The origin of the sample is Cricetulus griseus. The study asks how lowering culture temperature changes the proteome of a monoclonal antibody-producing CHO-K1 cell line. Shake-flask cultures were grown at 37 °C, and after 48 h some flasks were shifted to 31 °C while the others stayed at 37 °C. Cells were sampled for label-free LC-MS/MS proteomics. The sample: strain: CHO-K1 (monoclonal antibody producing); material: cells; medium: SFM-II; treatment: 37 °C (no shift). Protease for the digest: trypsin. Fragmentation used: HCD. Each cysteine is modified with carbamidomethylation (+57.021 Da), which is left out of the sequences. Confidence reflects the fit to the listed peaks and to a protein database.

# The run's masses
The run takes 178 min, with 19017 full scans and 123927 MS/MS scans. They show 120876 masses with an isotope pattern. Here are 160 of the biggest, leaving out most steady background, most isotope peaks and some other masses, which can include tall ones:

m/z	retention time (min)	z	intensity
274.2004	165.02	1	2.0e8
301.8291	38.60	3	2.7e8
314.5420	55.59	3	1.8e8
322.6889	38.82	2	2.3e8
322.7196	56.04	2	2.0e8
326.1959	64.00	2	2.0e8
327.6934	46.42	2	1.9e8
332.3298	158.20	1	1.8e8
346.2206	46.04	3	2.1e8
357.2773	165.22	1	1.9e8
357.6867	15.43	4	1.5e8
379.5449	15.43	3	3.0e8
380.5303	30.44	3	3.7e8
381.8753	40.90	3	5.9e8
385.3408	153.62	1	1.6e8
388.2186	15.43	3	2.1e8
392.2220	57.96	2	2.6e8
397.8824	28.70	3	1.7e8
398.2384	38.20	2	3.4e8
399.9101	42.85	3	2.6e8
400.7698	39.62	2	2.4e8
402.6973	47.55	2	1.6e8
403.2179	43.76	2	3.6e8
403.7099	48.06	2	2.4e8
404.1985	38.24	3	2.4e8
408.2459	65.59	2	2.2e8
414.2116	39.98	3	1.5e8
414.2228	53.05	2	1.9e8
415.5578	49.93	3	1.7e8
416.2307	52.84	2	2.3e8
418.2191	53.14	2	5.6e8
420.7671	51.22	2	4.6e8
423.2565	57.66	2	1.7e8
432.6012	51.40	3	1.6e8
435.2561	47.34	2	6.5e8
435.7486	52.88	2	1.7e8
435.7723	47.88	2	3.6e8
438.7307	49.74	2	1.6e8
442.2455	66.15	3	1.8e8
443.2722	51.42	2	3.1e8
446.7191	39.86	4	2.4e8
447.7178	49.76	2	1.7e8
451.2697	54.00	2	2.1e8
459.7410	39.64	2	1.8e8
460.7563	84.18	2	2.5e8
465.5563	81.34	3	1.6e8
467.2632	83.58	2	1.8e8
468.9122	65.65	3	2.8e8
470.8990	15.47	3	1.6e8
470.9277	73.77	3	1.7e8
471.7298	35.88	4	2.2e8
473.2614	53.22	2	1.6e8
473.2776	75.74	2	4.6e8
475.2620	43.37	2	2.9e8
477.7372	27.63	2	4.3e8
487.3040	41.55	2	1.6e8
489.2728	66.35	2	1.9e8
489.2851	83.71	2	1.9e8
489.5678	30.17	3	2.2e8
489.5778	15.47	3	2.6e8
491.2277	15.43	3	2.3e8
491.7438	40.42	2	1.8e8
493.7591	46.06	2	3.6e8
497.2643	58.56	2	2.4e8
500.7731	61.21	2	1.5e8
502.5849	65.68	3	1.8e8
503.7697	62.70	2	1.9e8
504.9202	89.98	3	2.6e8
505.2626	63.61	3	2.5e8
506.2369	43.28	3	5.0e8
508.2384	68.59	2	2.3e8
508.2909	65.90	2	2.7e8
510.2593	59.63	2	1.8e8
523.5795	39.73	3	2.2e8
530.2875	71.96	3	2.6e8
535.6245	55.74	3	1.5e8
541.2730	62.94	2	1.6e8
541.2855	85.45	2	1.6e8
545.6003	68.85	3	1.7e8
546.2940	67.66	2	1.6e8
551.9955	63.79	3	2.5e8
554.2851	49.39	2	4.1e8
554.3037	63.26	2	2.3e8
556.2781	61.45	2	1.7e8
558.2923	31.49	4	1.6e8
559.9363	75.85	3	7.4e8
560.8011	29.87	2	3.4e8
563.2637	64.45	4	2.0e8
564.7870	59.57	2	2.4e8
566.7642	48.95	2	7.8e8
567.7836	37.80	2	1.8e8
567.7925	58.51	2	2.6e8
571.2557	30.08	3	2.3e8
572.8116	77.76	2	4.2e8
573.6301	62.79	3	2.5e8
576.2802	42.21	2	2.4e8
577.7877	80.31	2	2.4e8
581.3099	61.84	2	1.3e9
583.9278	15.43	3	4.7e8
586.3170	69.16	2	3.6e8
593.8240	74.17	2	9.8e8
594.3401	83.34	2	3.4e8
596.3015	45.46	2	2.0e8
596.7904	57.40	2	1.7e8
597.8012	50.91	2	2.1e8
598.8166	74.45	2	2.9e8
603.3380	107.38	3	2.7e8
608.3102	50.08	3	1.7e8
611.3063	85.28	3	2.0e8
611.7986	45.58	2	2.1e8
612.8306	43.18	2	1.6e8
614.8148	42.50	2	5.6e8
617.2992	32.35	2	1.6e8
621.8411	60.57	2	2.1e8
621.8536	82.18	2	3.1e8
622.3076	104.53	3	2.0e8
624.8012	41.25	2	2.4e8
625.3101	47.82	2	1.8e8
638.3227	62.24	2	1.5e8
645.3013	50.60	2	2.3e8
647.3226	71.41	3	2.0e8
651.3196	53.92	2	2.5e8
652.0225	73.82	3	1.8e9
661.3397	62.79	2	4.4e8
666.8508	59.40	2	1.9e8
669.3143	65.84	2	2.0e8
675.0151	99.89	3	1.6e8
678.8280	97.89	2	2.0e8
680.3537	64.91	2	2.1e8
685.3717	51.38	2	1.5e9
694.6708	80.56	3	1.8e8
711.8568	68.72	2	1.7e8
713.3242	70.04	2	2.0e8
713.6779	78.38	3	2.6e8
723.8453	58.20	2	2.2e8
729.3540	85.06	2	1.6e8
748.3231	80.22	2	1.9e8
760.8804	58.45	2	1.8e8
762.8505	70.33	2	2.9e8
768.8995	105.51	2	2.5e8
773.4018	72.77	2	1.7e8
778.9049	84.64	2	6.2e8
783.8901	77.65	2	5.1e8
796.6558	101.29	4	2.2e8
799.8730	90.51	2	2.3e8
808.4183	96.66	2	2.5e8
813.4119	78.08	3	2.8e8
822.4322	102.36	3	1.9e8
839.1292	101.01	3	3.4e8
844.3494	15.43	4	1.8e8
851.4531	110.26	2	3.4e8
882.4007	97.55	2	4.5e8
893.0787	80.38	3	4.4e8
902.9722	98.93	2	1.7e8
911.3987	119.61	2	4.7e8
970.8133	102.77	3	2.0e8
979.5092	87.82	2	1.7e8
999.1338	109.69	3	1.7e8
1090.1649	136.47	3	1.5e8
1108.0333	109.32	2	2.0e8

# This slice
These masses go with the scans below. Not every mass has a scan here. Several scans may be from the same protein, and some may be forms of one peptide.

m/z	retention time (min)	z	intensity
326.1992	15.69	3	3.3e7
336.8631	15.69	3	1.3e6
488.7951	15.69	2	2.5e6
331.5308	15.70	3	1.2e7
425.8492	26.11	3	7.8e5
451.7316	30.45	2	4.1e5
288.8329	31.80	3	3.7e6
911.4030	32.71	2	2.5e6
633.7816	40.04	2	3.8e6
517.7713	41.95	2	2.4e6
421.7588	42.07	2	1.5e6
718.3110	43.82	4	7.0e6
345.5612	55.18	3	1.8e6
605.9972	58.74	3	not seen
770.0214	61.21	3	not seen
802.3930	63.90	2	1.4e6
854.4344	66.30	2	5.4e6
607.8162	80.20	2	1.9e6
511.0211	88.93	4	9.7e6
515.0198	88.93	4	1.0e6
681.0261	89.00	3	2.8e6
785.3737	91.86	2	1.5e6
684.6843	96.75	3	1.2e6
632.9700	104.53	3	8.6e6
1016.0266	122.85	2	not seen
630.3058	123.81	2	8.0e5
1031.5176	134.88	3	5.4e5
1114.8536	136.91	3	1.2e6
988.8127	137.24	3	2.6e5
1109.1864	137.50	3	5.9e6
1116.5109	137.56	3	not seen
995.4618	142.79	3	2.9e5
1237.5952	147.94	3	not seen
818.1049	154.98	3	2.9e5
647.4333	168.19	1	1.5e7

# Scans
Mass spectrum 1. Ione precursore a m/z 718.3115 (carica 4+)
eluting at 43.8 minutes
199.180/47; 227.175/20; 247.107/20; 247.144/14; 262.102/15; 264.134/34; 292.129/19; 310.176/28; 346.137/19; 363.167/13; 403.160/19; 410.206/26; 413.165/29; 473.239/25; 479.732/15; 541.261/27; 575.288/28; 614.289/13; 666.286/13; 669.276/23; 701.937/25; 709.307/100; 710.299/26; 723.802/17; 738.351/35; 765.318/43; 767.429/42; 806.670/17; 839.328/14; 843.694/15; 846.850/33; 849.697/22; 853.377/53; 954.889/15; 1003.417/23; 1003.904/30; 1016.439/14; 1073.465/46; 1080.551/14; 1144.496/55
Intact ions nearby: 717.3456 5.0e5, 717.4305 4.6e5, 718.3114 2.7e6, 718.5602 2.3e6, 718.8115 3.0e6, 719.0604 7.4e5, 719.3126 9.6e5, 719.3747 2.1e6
Peak labels: y2 +QD 262.102 | y5 +HSK 614.289 | y8^2+ +TKD 479.732 | y11^2+ +EED 666.286 | y12^2+ +D 723.802 | y17^3+ 701.937 | y21^3+ 839.328 | b2 +LL 227.175 | b7 767.429 | b10 +PSE 1080.551 | y13-H3PO4^2+ 765.318 | y14-H3PO4^2+ 846.850 | y16-H3PO4^2+ 954.889 | y17-H3PO4^2+ 1003.417 | a2 199.180 | internal PGEE 413.165
Candidates: {"LLKPGEEPSEYT[Phospho]DEEDTKDHSKQD": 0.95}

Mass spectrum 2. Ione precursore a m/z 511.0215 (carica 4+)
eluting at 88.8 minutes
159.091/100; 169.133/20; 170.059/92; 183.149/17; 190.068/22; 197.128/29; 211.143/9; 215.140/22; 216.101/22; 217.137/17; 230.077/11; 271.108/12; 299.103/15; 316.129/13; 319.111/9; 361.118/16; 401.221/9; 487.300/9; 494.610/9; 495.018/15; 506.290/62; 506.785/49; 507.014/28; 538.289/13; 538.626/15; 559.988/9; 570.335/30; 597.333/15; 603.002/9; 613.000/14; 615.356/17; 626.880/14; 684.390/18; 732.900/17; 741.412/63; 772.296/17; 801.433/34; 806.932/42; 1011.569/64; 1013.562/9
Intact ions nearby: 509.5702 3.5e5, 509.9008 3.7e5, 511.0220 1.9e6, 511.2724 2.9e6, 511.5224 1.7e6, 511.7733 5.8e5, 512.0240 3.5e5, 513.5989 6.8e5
Peak labels: y4 487.300 | y5 +Q 615.356 | y6 +W 801.433 | y6^2+ 401.221 | y8 +PI 1011.569 | y8^2+ 506.290 | y9^2+ +K 570.335 | y10^2+ +I 626.880 | y11^2+ +D 684.390 | y12^2+ +N 741.412 | y12^3+ 494.610 | y13^2+ +M 806.932 | y13^3+ 538.289 | b2 +WE 316.129 | y12-NH3^2+ 732.900 | b6-NH3 772.296 | internal PI-CO 183.149 | internal PI 211.143 | internal ND 230.077 | internal MND 361.118 | immonium W 159.091 | y13^3+ isotope 538.626
Candidates: {"WELMNDIKPIWQRPSK": 0.99}

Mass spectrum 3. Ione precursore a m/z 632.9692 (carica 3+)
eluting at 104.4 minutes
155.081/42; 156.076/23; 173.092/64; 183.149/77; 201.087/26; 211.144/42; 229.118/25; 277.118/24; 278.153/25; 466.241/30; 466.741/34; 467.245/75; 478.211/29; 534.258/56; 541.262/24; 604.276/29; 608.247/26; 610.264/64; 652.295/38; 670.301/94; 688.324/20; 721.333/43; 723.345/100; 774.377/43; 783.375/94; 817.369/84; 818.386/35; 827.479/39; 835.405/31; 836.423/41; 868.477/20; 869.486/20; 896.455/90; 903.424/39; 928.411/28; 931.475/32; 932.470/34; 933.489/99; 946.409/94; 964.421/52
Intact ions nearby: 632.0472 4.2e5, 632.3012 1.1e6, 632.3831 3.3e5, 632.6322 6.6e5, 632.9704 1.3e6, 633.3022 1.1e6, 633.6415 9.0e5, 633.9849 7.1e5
Peak labels: y2 +MK 278.153 | y4 +NW[Dioxidation] 610.264 | y5 +L 723.345 | y6 +L 836.423 | y7 +P 933.489 | y7^2+ 467.245 | b2 +EA 201.087 | b8 964.421 | y3-H2O 478.211 | b5-H2O 541.262 | b6-H2O 670.301 | b7-H2O 817.369 | b8-H2O 946.409 | a2 173.092 | internal PL-CO 183.149 | internal PL 211.144 | internal EF 277.118 | internal EKEF 534.258
Candidates: {"EATEKEFEPLLNW[Dioxidation]MK": 0.85, "anything else": 0.15}

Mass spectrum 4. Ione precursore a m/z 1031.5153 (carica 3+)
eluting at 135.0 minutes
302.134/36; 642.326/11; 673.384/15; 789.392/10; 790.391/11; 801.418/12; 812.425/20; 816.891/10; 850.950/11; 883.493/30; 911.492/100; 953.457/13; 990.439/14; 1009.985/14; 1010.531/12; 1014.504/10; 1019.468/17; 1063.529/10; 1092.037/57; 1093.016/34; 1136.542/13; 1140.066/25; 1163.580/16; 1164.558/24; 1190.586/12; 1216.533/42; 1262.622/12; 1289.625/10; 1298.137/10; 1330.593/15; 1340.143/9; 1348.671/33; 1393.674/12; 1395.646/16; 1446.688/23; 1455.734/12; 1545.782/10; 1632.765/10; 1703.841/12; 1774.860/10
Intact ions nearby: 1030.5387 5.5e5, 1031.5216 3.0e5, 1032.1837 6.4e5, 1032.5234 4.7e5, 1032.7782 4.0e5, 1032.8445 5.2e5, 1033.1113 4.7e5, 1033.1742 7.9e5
Peak labels: y7 673.384 | y11 1163.580 | y12 +V 1262.622 | y13 +M 1393.674 | b6 642.326 | b8 +VA 812.425 | b9 +V 911.492 | b22-NH3^2+ 1136.542 | a9 883.493
Candidates: {"GLRGEEVAVPPGFSGFVMVTEEMGEGLIGK": 0.60, "anything else": 0.40}

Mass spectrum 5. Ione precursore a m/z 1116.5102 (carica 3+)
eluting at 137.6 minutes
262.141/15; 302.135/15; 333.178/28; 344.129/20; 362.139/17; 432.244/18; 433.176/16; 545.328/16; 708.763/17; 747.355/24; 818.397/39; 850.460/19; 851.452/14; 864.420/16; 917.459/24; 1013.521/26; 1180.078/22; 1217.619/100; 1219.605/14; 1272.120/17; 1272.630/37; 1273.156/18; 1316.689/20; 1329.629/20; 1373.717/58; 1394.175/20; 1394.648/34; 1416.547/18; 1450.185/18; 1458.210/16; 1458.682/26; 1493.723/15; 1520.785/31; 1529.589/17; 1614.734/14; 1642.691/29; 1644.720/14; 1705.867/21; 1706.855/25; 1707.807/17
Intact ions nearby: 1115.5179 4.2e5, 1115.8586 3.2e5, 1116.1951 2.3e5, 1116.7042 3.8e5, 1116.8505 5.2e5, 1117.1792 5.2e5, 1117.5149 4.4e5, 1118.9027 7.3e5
Peak labels: y2 +DK 262.141 | y3 +A 333.178 | y4 +V 432.244 | y5 +L 545.328 | y8 +SAF 850.460 | y9 +Y 1013.521 | y11 +GF 1217.619 | y12 +V 1316.689 | y13 +G 1373.717 | y14 +F 1520.785 | y16 +GQ 1705.867 | y24^2+ 1272.120 | y25^2+ +D 1329.629 | y26^2+ +E 1394.175 | y27^2+ +Q 1458.210 | y28^2+ +A 1493.723 | b3 +MTE 362.139 | b4 +A 433.176 | b13 1416.547 | b14 +L 1529.589 | b15 +I 1642.691 | b3-H2O 344.129 | internal TEA 302.135 | y24^2+ isotope 1272.630
Candidates: {"MTEAQEDGQSTSELIGQFGVGFYSAFLVADK + a sodium ion in place of a proton (+21.982 Da) (site open)": 0.90}

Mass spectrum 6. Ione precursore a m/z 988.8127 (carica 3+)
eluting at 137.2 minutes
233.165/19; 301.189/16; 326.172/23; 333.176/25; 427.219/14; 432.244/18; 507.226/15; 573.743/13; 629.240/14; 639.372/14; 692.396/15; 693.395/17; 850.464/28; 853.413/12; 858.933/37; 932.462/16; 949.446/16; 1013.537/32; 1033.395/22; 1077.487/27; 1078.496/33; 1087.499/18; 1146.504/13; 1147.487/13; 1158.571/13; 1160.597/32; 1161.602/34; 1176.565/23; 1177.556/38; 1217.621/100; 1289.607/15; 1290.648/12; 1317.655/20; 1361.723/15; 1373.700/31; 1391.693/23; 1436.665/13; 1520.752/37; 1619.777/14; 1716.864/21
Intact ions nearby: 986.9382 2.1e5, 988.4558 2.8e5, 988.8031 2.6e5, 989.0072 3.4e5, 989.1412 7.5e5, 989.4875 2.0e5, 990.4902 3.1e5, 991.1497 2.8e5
Compared with scan 5, this peptide measures about 383.09 Da lighter. Recurring here: scan 5's y3, y4, y8, y9, y11, y13 and y14. Shifted by that mass: that scan's b14 to 1146.504 (b11 here).
Peak labels: y3 +ADK 333.176 | y4 +V 432.244 | y6 +FL 692.396 | y8 +SA 850.464 | y9 +Y 1013.537 | y10 +F 1160.597 | y11 +G 1217.621 | y13 +GV 1373.700 | y14 +F 1520.752 | b10 1033.395 | b11 +L 1146.504 | y10 isotope 1161.602
Candidates: {"AQEDGQSTSELIGQFGVGFYSAFLVADK": 0.90}

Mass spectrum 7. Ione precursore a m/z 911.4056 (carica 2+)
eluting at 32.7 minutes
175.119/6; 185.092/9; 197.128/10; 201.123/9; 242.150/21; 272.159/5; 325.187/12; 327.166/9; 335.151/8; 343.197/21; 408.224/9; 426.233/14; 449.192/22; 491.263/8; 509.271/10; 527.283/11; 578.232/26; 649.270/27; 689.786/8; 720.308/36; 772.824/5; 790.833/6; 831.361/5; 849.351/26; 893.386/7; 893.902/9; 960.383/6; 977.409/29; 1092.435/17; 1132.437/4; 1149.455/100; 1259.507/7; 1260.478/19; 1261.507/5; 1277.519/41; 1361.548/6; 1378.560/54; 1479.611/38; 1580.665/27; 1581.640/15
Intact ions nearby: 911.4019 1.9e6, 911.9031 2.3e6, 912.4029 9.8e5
Peak labels: y1 +R 175.119 | y2 +C 335.151 | y3 +N 449.192 | y4 +E 578.232 | y5 +A 649.270 | y6 +A 720.308 | y7 +E 849.351 | y8 +Q 977.409 | y9 +D 1092.435 | y10 +G 1149.455 | y11 +Q 1277.519 | y12 +T 1378.560 | y12^2+ 689.786 | y13 +T 1479.611 | y14 +T 1580.665 | y14^2+ 790.833 | b3 +AAV 242.150 | b4 +T 343.197 | y8-NH3 960.383 | y10-NH3 1132.437 | y11-H2O 1259.507 | y11-NH3 1260.478 | y12-NH3 1361.548 | y15-H2O^2+ 831.361 | b4-H2O 325.187 | b5-H2O 426.233 | b6-H2O 527.283 | internal VT 201.123 | internal AVT 272.159
Candidates: {"AAVTTTQGDQEAAENCR": 0.99}

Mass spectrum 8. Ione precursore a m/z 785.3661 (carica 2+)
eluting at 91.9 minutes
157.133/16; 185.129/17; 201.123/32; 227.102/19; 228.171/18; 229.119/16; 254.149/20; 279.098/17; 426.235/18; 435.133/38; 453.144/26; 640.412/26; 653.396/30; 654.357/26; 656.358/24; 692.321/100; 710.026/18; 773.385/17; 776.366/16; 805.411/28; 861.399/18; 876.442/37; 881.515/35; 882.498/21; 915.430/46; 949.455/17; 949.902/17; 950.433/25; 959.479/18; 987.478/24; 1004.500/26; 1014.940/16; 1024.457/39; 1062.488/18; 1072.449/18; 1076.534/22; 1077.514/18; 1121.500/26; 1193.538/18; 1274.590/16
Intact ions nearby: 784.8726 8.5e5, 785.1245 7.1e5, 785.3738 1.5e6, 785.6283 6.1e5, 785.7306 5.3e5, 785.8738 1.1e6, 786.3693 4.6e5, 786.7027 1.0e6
Peak labels: y6 692.321 | y7 +L 805.411 | y8 +A 876.442 | y9 +Q 1004.500 | b3 +EYC 453.144 | y9-NH3 987.478 | b3-H2O 435.133
Candidates: {"EYCIQALPEFDGK": 0.90}

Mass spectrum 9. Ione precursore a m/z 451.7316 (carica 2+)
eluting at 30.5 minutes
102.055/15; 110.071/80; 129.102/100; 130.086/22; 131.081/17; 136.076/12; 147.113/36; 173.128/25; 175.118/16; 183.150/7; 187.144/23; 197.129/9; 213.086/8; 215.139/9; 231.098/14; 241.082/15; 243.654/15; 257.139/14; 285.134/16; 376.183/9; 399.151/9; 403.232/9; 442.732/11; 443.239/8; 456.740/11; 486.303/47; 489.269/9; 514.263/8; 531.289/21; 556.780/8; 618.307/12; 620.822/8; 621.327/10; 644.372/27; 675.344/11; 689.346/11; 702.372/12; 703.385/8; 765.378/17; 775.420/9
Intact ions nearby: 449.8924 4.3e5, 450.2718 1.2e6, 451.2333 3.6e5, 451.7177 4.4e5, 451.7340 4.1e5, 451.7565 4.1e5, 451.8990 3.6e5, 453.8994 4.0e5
Peak labels: y1 +R 175.118 | y3 +EV 403.232 | y4 +Q 531.289 | y5 +I 644.372 | y4-NH3 514.263 | y4-H2O^2+ 257.139 | b2-H2O 241.082 | a1 102.055 | a2 231.098 | precursor-H2O^2+ 442.732
Candidates: {"EEIQEVR": 0.50, "EEGTPLTR": 0.30, "anything else": 0.20}

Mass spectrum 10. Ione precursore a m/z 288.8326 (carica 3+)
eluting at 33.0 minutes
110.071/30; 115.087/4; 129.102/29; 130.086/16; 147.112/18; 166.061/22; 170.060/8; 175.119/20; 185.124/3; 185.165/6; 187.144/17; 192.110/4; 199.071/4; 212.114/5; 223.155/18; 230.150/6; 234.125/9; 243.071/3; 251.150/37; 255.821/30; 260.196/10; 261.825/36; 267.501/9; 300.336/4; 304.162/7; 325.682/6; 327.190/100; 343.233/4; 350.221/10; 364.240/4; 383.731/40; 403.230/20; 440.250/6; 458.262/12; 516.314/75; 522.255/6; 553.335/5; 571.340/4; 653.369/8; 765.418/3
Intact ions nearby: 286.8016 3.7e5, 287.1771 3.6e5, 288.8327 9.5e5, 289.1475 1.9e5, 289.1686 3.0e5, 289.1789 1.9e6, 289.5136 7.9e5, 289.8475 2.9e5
Peak labels: y1 +K 147.112 | y2 +I 260.196 | y4 +DM[Oxidation] 522.255 | b2 +KT 230.150 | b3 +L 343.233 | b4 +D 458.262 | y1-H2O 129.102 | y1-NH3 130.086 | y5-CH4SO 571.340 | b4-H2O 440.250 | precursor-CH4SO^3+ 267.501
Candidates: {"KTLDM[Oxidation]IK": 0.85, "TIKDM[Oxidation]LK": 0.05}

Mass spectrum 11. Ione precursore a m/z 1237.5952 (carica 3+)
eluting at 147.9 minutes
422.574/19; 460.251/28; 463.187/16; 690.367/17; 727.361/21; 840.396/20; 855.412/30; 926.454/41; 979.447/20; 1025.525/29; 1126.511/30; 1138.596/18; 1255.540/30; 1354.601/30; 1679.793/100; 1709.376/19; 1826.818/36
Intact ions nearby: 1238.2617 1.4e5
Peak labels: y5 460.251 | y7 +VM 690.367 | y9 +CE 979.447 | y10 +F 1126.511 | y11 +E 1255.540 | y12 +V 1354.601 | y15 +PDI 1679.793 | y15^2+ 840.396 | y16 +F 1826.818 | b7 727.361 | b9 +GA 855.412 | b10 +A 926.454 | b11 +V 1025.525 | b12 +I 1138.596
Candidates: {"DVAQEALGAAVIGIDEGQFFPDIVEFCEVMANAGK": 0.90}

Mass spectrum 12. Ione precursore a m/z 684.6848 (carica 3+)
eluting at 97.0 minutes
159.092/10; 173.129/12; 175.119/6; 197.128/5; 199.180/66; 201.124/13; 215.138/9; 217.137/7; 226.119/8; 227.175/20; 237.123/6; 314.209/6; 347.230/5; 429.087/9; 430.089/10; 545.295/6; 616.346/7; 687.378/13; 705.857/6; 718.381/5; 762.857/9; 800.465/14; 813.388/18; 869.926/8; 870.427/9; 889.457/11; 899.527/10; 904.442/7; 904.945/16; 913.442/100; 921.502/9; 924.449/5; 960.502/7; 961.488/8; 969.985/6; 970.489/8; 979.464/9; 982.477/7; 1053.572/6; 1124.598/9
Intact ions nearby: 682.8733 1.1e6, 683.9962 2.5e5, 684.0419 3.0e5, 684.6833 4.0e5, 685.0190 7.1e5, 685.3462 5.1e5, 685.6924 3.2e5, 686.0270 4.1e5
Peak labels: y3 +TVK 347.230 | y8 889.457 | y9 +A 960.502 | y14^2+ 762.857 | y15^2+ +T 813.388 | y16^2+ +L 869.926 | y17^2+ +S 913.442 | y18^2+ +I 969.985 | b2 +LI 227.175 | b3 +S 314.209 | b9 979.464 | y17-H2O^2+ 904.442 | y17-NH3^2+ 904.945 | y18-NH3^2+ 961.488 | a2 199.180 | internal IS-CO 173.129 | internal LT-H2O 197.128 | internal IS 201.124 | internal LT 215.138 | y16^2+ isotope 870.427 | y18^2+ isotope 970.489
Candidates: {"LISLTDENALAGNEELTVK plus a sodium ion in place of a proton (+21.982 Da), site not determined": 0.90}

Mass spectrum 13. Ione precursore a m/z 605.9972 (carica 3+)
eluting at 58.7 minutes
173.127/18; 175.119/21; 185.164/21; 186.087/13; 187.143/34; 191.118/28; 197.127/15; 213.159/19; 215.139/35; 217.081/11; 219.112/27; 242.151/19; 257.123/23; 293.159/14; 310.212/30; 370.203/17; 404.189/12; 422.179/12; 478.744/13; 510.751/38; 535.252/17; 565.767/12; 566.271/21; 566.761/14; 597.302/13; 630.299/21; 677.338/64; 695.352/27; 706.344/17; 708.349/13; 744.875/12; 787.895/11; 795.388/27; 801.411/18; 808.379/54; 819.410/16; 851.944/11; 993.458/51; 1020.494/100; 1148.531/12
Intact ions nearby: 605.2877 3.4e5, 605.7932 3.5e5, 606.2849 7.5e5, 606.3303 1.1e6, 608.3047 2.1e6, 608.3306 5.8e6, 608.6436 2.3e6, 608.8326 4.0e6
Peak labels: y1 +R 175.119 | y7 708.349 | y8 +S 795.388 | y10 +PQ 1020.494 | y10^2+ 510.751 | y13^2+ +LQQ 695.352 | y14^2+ +V 744.875 | y16^2+ +TL 851.944 | b2 +IT 215.139 | y11-H2O^2+ 565.767 | y11-NH3^2+ 566.271 | y12-NH3^2+ 630.299 | b2-H2O 197.127 | b3-H2O 310.212 | a2 187.143 | internal LV-CO 185.164 | internal QG 186.087 | internal LV 213.159 | internal LQ 242.151 | internal QQ 257.123
Candidates: {"ITLVLQQPQSGGPQGHR": 0.99}

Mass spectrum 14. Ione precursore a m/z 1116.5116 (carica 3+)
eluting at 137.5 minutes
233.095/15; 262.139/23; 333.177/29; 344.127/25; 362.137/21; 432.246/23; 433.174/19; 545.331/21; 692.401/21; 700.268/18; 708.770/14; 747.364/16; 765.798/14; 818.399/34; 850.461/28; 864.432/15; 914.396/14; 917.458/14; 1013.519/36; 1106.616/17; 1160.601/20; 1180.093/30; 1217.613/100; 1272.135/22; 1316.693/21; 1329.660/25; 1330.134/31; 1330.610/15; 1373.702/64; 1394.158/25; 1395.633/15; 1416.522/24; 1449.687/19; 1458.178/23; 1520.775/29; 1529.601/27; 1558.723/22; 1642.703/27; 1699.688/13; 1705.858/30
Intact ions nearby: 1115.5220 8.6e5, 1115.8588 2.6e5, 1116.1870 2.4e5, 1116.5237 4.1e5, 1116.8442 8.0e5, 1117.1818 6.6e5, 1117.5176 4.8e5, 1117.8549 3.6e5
The same precursor as scan 5 and at about the same time. Shared peaks include that scan's y11, y12, y13, y14, y16, y24^2+, y26^2+ and y27^2+.
Peak labels: y2 +DK 262.139 | y3 +A 333.177 | y4 +V 432.246 | y5 +L 545.331 | y6 +F 692.401 | y8 +SA 850.461 | y9 +Y 1013.519 | y10 +F 1160.601 | y11 +G 1217.613 | y12 +V 1316.693 | y13 +G 1373.702 | y14 +F 1520.775 | y16 +GQ 1705.858 | y24^2+ 1272.135 | y25^2+ +D 1329.660 | y26^2+ +E 1394.158 | y27^2+ +Q 1458.178 | b2 +MT 233.095 | b3 +E 362.137 | b4 +A 433.174 | b13 1416.522 | b14 +L 1529.601 | b15 +I 1642.703 | b16 +G 1699.688 | y27-NH3^2+ 1449.687 | b3-H2O 344.127
Candidates: {"MTEAQEDGQSTSELIGQFGVGFYSAFLVADK with a sodium ion in place of a proton (+21.982 Da) (unlocalised)": 0.90}

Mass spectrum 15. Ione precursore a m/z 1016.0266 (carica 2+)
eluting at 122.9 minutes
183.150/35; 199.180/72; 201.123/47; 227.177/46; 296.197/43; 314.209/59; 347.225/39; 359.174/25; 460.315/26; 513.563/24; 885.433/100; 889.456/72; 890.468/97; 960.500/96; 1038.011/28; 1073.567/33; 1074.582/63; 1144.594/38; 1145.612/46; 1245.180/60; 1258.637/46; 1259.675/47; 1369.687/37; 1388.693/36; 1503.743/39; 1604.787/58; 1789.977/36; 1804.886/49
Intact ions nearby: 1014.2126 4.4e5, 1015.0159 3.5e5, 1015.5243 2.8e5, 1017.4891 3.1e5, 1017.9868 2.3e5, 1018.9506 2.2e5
Peak labels: y3 +TVK 347.225 | y4 +L 460.315 | y8 889.456 | y9 +A 960.500 | y10 +L 1073.567 | y13 +EN[Deamidated]A 1388.693 | y14 +D 1503.743 | y15 +T 1604.787 | y17 +SL 1804.886 | b2 +LI 227.177 | b3 +S 314.209 | b3-H2O 296.197 | a2 199.180 | internal IS 201.123
Candidates: {"LISLTDEN[Deamidated]ALAGNEELTVK": 0.30, "anything else": 0.70}

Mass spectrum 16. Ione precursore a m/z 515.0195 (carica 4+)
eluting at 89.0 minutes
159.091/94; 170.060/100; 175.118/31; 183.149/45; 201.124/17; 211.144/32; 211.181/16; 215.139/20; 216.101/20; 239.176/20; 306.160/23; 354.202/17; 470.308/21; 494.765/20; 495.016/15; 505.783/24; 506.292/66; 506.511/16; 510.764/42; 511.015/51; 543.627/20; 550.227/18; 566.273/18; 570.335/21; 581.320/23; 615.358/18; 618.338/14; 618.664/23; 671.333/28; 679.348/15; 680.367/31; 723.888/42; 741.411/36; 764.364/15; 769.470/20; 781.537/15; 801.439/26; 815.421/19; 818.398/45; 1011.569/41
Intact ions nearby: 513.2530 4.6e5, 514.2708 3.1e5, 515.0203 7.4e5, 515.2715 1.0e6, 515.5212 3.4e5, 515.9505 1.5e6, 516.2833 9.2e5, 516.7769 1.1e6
Relative to scan 2, the neutral mass is about 15.99 Da heavier. Shared peaks include scan 2's y5, y6, y8, y8^2+, y9^2+ and y12^2+. Shifted by that mass, divided by the ion's charge: scan 2's y13^3+ to 543.627.
Peak labels: y5 615.358 | y6 +W 801.439 | y8 +PI 1011.569 | y8^2+ 506.292 | y9^2+ +K 570.335 | y12^2+ +NDI 741.411 | y13^3+ +M[Oxidation] 543.627 | y14^3+ +L 581.320 | precursor-NH3^4+ 510.764 | immonium W 159.091 | precursor-NH3^4+ isotope 511.015
Candidates: {"WELM[Oxidation]NDIKPIWQRPSK": 0.90}

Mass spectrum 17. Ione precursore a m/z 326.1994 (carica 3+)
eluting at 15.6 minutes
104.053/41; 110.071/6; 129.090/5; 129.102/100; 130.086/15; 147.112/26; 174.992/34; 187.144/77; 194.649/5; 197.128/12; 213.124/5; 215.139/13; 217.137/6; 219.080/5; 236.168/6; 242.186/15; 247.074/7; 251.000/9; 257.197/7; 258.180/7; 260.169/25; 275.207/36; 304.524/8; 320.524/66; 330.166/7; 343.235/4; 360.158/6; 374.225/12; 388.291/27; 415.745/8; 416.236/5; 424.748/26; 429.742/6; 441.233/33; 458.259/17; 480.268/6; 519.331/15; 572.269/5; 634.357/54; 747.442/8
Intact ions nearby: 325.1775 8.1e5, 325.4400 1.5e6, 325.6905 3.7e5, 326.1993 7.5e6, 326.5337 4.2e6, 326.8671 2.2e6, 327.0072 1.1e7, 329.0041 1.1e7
Against scan 10, the neutral mass is about 112.10 Da heavier. The peaks in common include scan 10's b3, b4 and y1. Shifted by that mass: that scan's y4 to 634.357 (y5 here).
Peak labels: y1 +K 147.112 | y2 +K 275.207 | y3 +I 388.291 | y3^2+ 194.649 | y4 +M 519.331 | y4^2+ 260.169 | y5 +D 634.357 | y6 +L 747.442 | y6^2+ 374.225 | y7^2+ +T 424.748 | b3 +KTL 343.235 | b4 +D 458.259 | b7^2+ +MIK 415.745 | y1-H2O 129.102 | y1-NH3 130.086 | y2-H2O 257.197 | y2-NH3 258.180 | y7-NH3^2+ 416.236 | b2-NH3 213.124 | b4-NH3 441.233 | b5-NH3 572.269 | precursor-NH3^3+ 320.524 | internal TL-CO 187.144 | internal TL-H2O 197.128 | internal TL 215.139 | internal DM-CO 219.080 | internal IK 242.186 | internal DM 247.074 | internal TLD 330.166 | internal LDM 360.158 | immonium M 104.053
Candidates: {"KTLDMIKK": 0.99}

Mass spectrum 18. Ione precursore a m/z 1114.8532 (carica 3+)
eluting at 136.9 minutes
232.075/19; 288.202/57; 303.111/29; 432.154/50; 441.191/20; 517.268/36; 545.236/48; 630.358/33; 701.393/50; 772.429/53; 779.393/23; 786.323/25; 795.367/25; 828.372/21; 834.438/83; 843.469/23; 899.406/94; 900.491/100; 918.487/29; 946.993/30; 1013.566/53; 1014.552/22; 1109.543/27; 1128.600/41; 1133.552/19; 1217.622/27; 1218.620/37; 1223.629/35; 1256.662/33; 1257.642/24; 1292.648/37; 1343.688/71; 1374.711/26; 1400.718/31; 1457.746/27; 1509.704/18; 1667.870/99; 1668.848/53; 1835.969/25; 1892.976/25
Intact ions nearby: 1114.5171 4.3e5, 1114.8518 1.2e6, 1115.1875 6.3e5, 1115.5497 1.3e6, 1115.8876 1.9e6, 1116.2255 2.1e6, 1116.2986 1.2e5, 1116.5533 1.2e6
Peak labels: no assignments
Candidates: not identified

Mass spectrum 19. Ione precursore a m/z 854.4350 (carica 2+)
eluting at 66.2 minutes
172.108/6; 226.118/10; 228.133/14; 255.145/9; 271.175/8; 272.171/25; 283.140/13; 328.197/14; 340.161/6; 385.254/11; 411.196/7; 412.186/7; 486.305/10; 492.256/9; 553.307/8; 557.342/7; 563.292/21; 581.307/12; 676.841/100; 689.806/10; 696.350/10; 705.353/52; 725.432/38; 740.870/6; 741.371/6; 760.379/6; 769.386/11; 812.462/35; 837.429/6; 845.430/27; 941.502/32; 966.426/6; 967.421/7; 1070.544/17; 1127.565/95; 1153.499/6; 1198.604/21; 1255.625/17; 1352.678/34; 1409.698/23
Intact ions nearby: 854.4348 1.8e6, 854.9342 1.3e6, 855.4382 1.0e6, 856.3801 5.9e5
Peak labels: y2 +PR 272.171 | y3 +L 385.254 | y4 +T 486.305 | y5 +A 557.342 | y7 +PA 725.432 | y8 +S 812.462 | y9 +E 941.502 | y10 +E 1070.544 | y11 +G 1127.565 | y12 +A 1198.604 | y13 +G 1255.625 | y14 +P 1352.678 | y14^2+ 676.841 | y15 +G 1409.698 | y15^2+ 705.353 | y16^2+ +A 740.870 | y17^2+ +G 769.386 | b3 +GLG 228.133 | b8 581.307 | y2-NH3 255.145 | y15-H2O^2+ 696.350 | y17-H2O^2+ 760.379 | b7-H2O 492.256 | b8-H2O 563.292 | a8 553.307 | precursor-H2O^2+ 845.430 | internal AGP 226.118 | internal GAGP 283.140 | y16^2+ isotope 741.371
Candidates: {"GLGAGPGAGEESPAATLPR": 0.99}

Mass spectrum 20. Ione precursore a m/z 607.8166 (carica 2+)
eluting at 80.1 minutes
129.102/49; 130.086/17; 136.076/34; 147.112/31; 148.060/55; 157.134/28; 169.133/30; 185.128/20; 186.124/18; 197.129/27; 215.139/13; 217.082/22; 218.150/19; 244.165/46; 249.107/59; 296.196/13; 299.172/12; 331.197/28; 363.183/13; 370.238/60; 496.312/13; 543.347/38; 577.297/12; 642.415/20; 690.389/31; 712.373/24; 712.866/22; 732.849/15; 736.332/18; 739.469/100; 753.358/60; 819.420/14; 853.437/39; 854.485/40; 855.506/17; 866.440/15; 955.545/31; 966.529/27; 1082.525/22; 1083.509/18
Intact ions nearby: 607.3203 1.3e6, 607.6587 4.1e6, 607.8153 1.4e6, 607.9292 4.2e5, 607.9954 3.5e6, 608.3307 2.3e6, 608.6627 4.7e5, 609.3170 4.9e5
Peak labels: y1 +E 148.060 | y2 +T 249.107 | y7 866.440 | b2 +KG 186.124 | b5 +YEV 577.297 | b6 +I 690.389 | b7 +Y 853.437 | b8 +L 966.529 | immonium Y 136.076
Candidates: {"KGYEVIYLTE": 0.99}

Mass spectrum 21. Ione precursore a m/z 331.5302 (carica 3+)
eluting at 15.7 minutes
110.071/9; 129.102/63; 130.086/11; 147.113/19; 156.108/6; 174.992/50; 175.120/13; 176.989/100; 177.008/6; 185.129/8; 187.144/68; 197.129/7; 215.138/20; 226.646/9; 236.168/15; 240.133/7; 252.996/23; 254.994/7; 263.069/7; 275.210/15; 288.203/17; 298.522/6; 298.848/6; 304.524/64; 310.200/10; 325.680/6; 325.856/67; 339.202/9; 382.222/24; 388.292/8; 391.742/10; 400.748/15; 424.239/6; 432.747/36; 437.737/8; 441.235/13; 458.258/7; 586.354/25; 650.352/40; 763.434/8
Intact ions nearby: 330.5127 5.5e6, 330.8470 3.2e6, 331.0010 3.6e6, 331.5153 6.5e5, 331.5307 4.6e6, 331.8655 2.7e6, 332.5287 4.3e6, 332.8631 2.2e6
Against scan 17, the neutral mass is about 15.99 Da heavier. Shared peaks include scan 17's b4, y1, y2 and y3. Shifted by that mass, divided by the ion's charge: scan 17's y5 to 650.352, y6 to 763.434, y6^2+ to 382.222, y7^2+ to 432.747.
Peak labels: y1 +K 147.113 | y2 +K 275.210 | y3 +I 388.292 | y5 +DM[Oxidation] 650.352 | y5^2+ 325.680 | y6 +L 763.434 | y6^2+ 382.222 | y7^2+ +T 432.747 | b4 458.258 | y1-H2O 129.102 | y1-NH3 130.086 | y5-CH4SO 586.354 | y7-CH4SO^2+ 400.748 | y7-NH3^2+ 424.239 | b4-NH3 441.235 | precursor-CH4SO^3+ 310.200 | precursor-NH3^3+ 325.856
Candidates: {"KTLDM[Oxidation]IKK": 0.99}

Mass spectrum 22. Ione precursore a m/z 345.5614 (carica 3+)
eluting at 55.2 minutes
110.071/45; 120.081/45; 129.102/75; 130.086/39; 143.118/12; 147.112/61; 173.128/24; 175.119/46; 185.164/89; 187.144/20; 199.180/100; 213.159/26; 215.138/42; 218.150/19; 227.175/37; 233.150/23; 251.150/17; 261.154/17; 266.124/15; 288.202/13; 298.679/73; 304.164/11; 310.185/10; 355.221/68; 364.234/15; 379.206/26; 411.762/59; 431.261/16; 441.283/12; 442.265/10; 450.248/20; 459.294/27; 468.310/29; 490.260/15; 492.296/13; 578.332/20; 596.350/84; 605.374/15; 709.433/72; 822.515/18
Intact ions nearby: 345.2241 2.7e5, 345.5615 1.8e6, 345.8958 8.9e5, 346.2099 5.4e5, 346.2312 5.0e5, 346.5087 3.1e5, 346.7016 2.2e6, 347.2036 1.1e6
Peak labels: y1 +K 147.112 | y2 +A 218.150 | y4 +QL 459.294 | y5 +H 596.350 | y5^2+ 298.679 | y6 +L 709.433 | y6^2+ 355.221 | y7 +L 822.515 | y7^2+ 411.762 | y8^2+ +L 468.310 | b2 +VL 213.159 | y1-H2O 129.102 | y1-NH3 130.086 | y4-H2O 441.283 | y4-NH3 442.265 | a2 185.164 | internal LL-CO 199.180 | internal LL 227.175 | internal LH 251.150 | internal HQ 266.124 | internal LLH 364.234 | internal LHQ 379.206 | internal HQLA 450.248 | immonium H 110.071
Candidates: {"VLLLHQLAK": 0.99}

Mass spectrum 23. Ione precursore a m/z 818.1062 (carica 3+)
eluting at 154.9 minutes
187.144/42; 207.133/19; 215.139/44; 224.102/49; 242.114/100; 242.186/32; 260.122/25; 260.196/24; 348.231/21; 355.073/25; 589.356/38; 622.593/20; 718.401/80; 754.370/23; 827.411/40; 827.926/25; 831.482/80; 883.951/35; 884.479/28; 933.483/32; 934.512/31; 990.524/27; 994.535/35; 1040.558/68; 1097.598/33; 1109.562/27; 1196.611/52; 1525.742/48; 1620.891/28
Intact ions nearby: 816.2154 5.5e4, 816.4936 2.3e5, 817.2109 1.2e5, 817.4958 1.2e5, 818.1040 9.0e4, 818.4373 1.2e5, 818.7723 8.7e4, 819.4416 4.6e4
Peak labels: y2 +IK 260.196 | y5 +LDT 589.356 | y6 +E 718.401 | y7 +L 831.482 | y8 +Y 994.535 | y9 +D 1109.562 | y10 +S 1196.611 | y13 +EEA 1525.742 | y14^2+ +K 827.411 | y15^2+ +L 883.951 | y16^2+ +V 933.483 | y18^2+ +TL 1040.558 | b3 +GTT 260.122 | y2-H2O 242.186 | y13-H2O^2+ 754.370 | b3-H2O 242.114 | internal TI-CO 187.144 | internal TI 215.139
Candidates: {"GTTITLVLKEEASDYLELDTIK": 0.99}

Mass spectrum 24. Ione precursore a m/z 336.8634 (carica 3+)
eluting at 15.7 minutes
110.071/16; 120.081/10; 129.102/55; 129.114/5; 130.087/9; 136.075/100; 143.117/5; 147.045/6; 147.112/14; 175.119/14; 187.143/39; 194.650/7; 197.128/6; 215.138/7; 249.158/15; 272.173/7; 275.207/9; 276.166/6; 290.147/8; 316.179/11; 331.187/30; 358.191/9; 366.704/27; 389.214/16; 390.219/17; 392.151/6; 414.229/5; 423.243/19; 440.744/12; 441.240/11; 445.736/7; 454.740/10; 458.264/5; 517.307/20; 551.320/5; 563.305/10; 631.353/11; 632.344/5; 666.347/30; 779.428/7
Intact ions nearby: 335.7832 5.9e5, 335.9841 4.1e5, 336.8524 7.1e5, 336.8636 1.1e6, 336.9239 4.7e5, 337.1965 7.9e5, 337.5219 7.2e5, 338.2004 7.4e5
Against scan 17, this peptide measures about 31.99 Da heavier. Recurring here: that scan's b4, y1, y2 and y3^2+. Moved by the same mass, divided by the ion's charge: that scan's y4 to 551.320, y4^2+ to 276.166, y5 to 666.347, y6 to 779.428, y6^2+ to 390.219.
Peak labels: y1 +K 147.112 | y2 +K 275.207 | y3^2+ +I 194.650 | y4 +M[Dioxidation] 551.320 | y4^2+ 276.166 | y5 +D 666.347 | y6 +L 779.428 | y6^2+ 390.219 | y7^2+ +T 440.744 | b4 458.264 | y1-H2O 129.102 | y1-NH3 130.087 | b4-NH3 441.240 | precursor-NH3^3+ 331.187 | internal LDM[Dioxidation] 392.151
Candidates: {"KTLDM[Dioxidation]IKK": 0.90}

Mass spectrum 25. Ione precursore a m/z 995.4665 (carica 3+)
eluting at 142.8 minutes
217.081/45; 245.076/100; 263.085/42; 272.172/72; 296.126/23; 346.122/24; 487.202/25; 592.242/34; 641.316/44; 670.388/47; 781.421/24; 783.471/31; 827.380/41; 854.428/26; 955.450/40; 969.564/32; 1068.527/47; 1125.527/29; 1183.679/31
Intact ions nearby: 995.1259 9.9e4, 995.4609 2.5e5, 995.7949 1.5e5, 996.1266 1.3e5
Peak labels: y2 +ED 263.085 | y5 +LSE 592.242 | b6 641.316 | b7 +W 827.380 | b8 +Q 955.450 | b9 +L 1068.527 | y2-H2O 245.076 | internal SE 217.081 | internal SEE 346.122 | internal DELE 487.202
Candidates: {"VDPSELWQLAQGPQDELEDLQLSEED selected as M+1": 0.55, "anything else": 0.45}

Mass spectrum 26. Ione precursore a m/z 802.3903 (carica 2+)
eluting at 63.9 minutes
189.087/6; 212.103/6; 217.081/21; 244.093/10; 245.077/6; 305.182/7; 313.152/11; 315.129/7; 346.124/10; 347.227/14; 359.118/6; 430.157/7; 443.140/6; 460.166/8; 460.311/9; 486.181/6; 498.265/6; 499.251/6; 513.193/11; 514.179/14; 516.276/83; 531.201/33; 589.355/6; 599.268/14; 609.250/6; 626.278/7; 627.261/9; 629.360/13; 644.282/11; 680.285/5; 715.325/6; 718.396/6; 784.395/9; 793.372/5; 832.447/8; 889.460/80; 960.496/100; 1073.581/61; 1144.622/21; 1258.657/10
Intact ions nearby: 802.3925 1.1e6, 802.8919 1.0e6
Against scan 12, the neutral mass is about 448.27 Da lighter. Recurring here: scan 12's y3, y8 and y9. Shifted by that mass: scan 12's b9 to 531.201 (b5 here).
Peak labels: y3 +TVK 347.227 | y4 +L 460.311 | y5 +E 589.355 | y6 +E 718.396 | y7 +N 832.447 | y8 +G 889.460 | y9 +A 960.496 | y10 +L 1073.581 | y11 +A 1144.622 | y12 +N 1258.657 | b2 +TD 217.081 | b3 +E 346.124 | b4 +N 460.166 | b5 +A 531.201 | b6 +L 644.282 | b7 +A 715.325 | b4-NH3 443.140 | b5-H2O 513.193 | b5-NH3 514.179 | b6-H2O 626.278 | b6-NH3 627.261 | a2 189.087 | internal EN 244.093 | internal DE 245.077 | internal ENA 315.129 | internal DEN 359.118 | internal DENA 430.157
Candidates: {"TDENALAGNEELTVK": 0.99}

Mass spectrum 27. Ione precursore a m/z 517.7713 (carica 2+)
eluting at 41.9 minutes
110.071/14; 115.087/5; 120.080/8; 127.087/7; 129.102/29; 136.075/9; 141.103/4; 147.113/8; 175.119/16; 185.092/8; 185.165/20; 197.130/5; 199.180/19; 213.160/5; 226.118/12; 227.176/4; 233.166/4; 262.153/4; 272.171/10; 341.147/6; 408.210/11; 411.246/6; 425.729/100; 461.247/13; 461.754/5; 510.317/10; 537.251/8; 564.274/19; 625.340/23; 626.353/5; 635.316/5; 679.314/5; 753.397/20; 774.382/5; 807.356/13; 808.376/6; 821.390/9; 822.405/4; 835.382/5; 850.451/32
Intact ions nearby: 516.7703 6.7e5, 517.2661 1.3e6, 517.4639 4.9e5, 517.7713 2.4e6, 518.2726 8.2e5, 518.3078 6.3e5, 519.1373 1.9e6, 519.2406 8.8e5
Peak labels: y1 +R 175.119 | y3 +HV 411.246 | y4 +V 510.317 | y5 +D 625.340 | y6 +Q 753.397 | y7 +P 850.451 | y7^2+ 425.729 | y8^2+ +A 461.247 | b2 +[Acetyl]-AA 185.092 | internal PQ 226.118 | internal PQD 341.147 | immonium H 110.071
Candidates: {"[Acetyl]-AAPQDVHVR": 0.99}

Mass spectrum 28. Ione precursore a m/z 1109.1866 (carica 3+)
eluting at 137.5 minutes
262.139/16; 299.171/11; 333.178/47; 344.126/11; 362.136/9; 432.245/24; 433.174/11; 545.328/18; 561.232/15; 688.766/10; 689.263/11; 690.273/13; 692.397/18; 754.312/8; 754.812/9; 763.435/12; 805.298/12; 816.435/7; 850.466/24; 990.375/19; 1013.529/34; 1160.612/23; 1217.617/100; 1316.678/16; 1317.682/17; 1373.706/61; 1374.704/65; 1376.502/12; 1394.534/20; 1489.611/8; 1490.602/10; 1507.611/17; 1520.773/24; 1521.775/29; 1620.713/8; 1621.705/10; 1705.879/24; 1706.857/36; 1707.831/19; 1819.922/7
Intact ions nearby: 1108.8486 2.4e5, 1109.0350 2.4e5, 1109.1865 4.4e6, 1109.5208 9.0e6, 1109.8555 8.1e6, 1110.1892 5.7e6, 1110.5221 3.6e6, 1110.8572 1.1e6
Relative to scan 5, this peptide measures about 21.97 Da lighter. The peaks in common include that scan's y4, y5, y8, y9, y11, y12, y13 and y14. Moved by the same mass: scan 5's b14 to 1507.611, b15 to 1620.713.
Peak labels: y2 +DK 262.139 | y3 +A 333.178 | y4 +V 432.245 | y5 +L 545.328 | y6 +F 692.397 | y7 +A 763.435 | y8 +S 850.466 | y9 +Y 1013.529 | y11 +GF 1217.617 | y12 +V 1316.678 | y13 +G 1373.706 | y14 +F 1520.773 | b3 +MTE 362.136 | b4 +A 433.174 | b5 +Q 561.232 | b6 +E 690.273 | b7 +D 805.298 | b9 +GQ 990.375 | b13 1394.534 | b14 +L 1507.611 | b15 +I 1620.713 | b3-H2O 344.126 | b14-H2O 1489.611 | b14-NH3 1490.602 | internal IGQ 299.171 | y12 isotope 1317.682 | y13 isotope 1374.704 | y14 isotope 1521.775 | b15 isotope 1621.705
Candidates: {"MTEAQEDGQSTSELIGQFGVGFYSAFLVADK": 0.99}

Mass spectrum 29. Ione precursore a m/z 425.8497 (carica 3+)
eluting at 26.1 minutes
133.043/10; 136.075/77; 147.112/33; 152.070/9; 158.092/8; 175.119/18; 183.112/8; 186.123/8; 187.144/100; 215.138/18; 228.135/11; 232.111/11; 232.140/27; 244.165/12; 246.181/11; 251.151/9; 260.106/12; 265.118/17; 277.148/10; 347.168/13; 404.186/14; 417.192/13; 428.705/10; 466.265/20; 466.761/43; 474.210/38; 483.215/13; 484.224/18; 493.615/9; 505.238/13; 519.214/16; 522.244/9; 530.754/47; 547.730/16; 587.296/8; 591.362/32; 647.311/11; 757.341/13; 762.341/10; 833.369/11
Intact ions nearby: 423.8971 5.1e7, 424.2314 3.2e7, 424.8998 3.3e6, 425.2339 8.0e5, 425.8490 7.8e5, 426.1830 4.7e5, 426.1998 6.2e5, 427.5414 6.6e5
Peak labels: no assignments
Candidates: unassigned
Part of the spectrum fits: TIINADKDGDGR [z=3] - y1 175.119 | b2 215.138 | y2 232.140 | y3 347.168 | y4 404.186 | y5 519.214 | y6 647.311 | y7 762.341 | y8 833.369

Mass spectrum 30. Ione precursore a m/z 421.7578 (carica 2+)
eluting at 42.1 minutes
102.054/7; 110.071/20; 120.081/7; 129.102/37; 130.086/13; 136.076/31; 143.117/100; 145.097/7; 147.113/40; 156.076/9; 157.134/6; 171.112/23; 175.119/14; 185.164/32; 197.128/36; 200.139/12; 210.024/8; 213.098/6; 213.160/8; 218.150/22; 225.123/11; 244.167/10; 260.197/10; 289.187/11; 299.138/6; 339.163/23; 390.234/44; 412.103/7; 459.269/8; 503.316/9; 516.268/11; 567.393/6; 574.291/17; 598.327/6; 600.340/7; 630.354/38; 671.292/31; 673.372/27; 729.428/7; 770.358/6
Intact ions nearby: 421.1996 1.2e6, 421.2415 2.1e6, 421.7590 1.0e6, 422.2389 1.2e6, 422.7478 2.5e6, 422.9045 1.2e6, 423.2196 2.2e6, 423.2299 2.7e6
Peak labels: y1 +R 175.119 | y6 630.354 | y7 +V 729.428 | b2 +IV 213.160 | a2 185.164 | immonium E 102.054
Candidates: {"IVAEAIAR": 0.50, "anything else": 0.50}

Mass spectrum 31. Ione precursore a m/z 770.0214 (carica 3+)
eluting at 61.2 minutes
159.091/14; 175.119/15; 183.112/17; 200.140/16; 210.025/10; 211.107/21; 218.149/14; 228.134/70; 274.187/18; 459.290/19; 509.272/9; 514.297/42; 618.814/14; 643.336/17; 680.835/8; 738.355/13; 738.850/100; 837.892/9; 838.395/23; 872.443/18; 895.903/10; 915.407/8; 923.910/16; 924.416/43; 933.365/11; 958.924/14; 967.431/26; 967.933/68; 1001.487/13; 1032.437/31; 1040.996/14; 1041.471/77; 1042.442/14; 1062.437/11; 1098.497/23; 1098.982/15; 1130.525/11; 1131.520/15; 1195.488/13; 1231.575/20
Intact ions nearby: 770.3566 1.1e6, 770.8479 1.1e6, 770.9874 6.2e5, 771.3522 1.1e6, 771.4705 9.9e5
Peak labels: y1 +R 175.119 | y4 +PLE 514.297 | y5 +E 643.336 | y7 +TQ 872.443 | y8 +E 1001.487 | y9 +E 1130.525 | y10 +T 1231.575 | y14^2+ 837.892 | y16^2+ +GD 923.910 | y17^2+ +S 967.431 | b2 +LN 228.134 | y16-NH3^2+ 915.407 | y17-NH3^2+ 958.924 | b2-NH3 211.107 | a2 200.140 | y9 isotope 1131.520
Candidates: {"LNFSGDAEDKTEETQEPLER": 0.99}

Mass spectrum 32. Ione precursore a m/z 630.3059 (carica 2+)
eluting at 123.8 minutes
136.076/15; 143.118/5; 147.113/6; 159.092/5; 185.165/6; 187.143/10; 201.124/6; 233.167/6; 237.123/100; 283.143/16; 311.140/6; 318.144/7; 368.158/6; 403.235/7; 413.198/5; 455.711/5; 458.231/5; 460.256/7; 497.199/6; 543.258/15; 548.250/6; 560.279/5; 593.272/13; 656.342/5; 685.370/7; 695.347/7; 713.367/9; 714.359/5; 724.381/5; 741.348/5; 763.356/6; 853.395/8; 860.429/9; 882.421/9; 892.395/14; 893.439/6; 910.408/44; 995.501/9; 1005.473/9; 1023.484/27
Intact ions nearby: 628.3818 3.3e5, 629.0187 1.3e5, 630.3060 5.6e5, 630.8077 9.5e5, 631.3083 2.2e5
Peak labels: y2 +FA 237.123 | y7 724.381 | b2 +FY 311.140 | b3 +G 368.158 | b6 +PAG 593.272 | b8 +PY 853.395 | b9 +G 910.408 | b10 +I 1023.484 | b9-H2O 892.395 | b10-H2O 1005.473 | a2 283.143 | a10 995.501 | internal YGP 318.144 | internal PAGPYG 543.258 | immonium Y 136.076
Candidates: {"FYGPAGPYGIFA": 0.99}

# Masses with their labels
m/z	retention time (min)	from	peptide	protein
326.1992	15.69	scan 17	KTLDMIKK	Hsp90b1
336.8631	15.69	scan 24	KTLDM[Dioxidation]IKK	Hsp90b1
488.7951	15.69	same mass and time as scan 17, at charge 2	KTLDMIKK	Hsp90b1
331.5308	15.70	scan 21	KTLDM[Oxidation]IKK	Hsp90b1
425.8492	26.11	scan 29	no label	-
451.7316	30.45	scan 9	EEIQEVR (uncertain)	-
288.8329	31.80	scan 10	KTLDM[Oxidation]IK	Hsp90b1
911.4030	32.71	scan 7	AAVTTTQGDQEAAENCR	Noc2l
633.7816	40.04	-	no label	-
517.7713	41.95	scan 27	[Acetyl]-AAPQDVHVR	Bnip1
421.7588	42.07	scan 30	IVAEAIAR (uncertain)	CHD8, if the peptide is right
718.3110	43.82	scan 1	LLKPGEEPSEYT[Phospho]DEEDTKDHSKQD	Pgrmc2
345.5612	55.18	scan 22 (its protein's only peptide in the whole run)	VLLLHQLAK	Pp2d1 (rests on one peptide)
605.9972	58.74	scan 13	ITLVLQQPQSGGPQGHR	CHD8
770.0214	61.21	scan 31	LNFSGDAEDKTEETQEPLER	Rnaseh2c
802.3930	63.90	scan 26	TDENALAGNEELTVK	Hsp90b1
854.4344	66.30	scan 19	GLGAGPGAGEESPAATLPR	Pgrmc2
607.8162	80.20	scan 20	KGYEVIYLTE	Hsp90b1
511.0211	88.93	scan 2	WELMNDIKPIWQRPSK	Hsp90b1
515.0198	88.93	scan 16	WELM[Oxidation]NDIKPIWQRPSK	Hsp90b1
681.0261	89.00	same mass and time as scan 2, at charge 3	WELMNDIKPIWQRPSK	Hsp90b1
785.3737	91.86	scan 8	EYCIQALPEFDGK	Hsp90b1
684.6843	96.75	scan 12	LISLTDENALAGNEELTVK and a sodium ion in place of a proton (+21.982 Da), position not fixed by the fragments	Hsp90b1
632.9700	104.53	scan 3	EATEKEFEPLLNW[Dioxidation]MK	Hsp90b1
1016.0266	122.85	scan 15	LISLTDEN[Deamidated]ALAGNEELTVK (only a guess)	Hsp90b1, if the peptide is right
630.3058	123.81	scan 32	FYGPAGPYGIFA	Pgrmc2
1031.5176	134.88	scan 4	GLRGEEVAVPPGFSGFVMVTEEMGEGLIGK (uncertain)	Rnaseh2c, if the peptide is right
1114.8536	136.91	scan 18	no label	-
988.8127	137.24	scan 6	AQEDGQSTSELIGQFGVGFYSAFLVADK	Hsp90b1
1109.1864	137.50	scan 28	MTEAQEDGQSTSELIGQFGVGFYSAFLVADK	Hsp90b1
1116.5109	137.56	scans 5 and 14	MTEAQEDGQSTSELIGQFGVGFYSAFLVADK with a sodium ion in place of a proton (+21.982 Da) (unlocalised)	Hsp90b1
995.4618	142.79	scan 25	VDPSELWQLAQGPQDELEDLQLSEED selected as M+1 (uncertain)	Noc2l, if the peptide is right
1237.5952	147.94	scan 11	DVAQEALGAAVIGIDEGQFFPDIVEFCEVMANAGK	TK1
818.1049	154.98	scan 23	GTTITLVLKEEASDYLELDTIK	Hsp90b1
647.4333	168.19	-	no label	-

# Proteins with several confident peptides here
- Scans 1, 19 and 32: 3 peptides of Membrane-associated progesterone receptor component 2 isoform X2 (Pgrmc2, A0A8C2MME9). These scans cover residues 76-94, 133-144 and 197-220 of its 220 residues.
- Scans 2, 3, 5, 6, 8, 10, 12, 14, 16, 17, 20, 21, 23, 24, 26 and 28: 11 peptides of Endoplasmin (Hsp90b1, G3HQM6). These scans cover residues 117-135, 178-208, 244-265, 333-348, 467-474, 561-570, 574-586 and 609-623 of its 803 residues. Scan 15 may belong here too.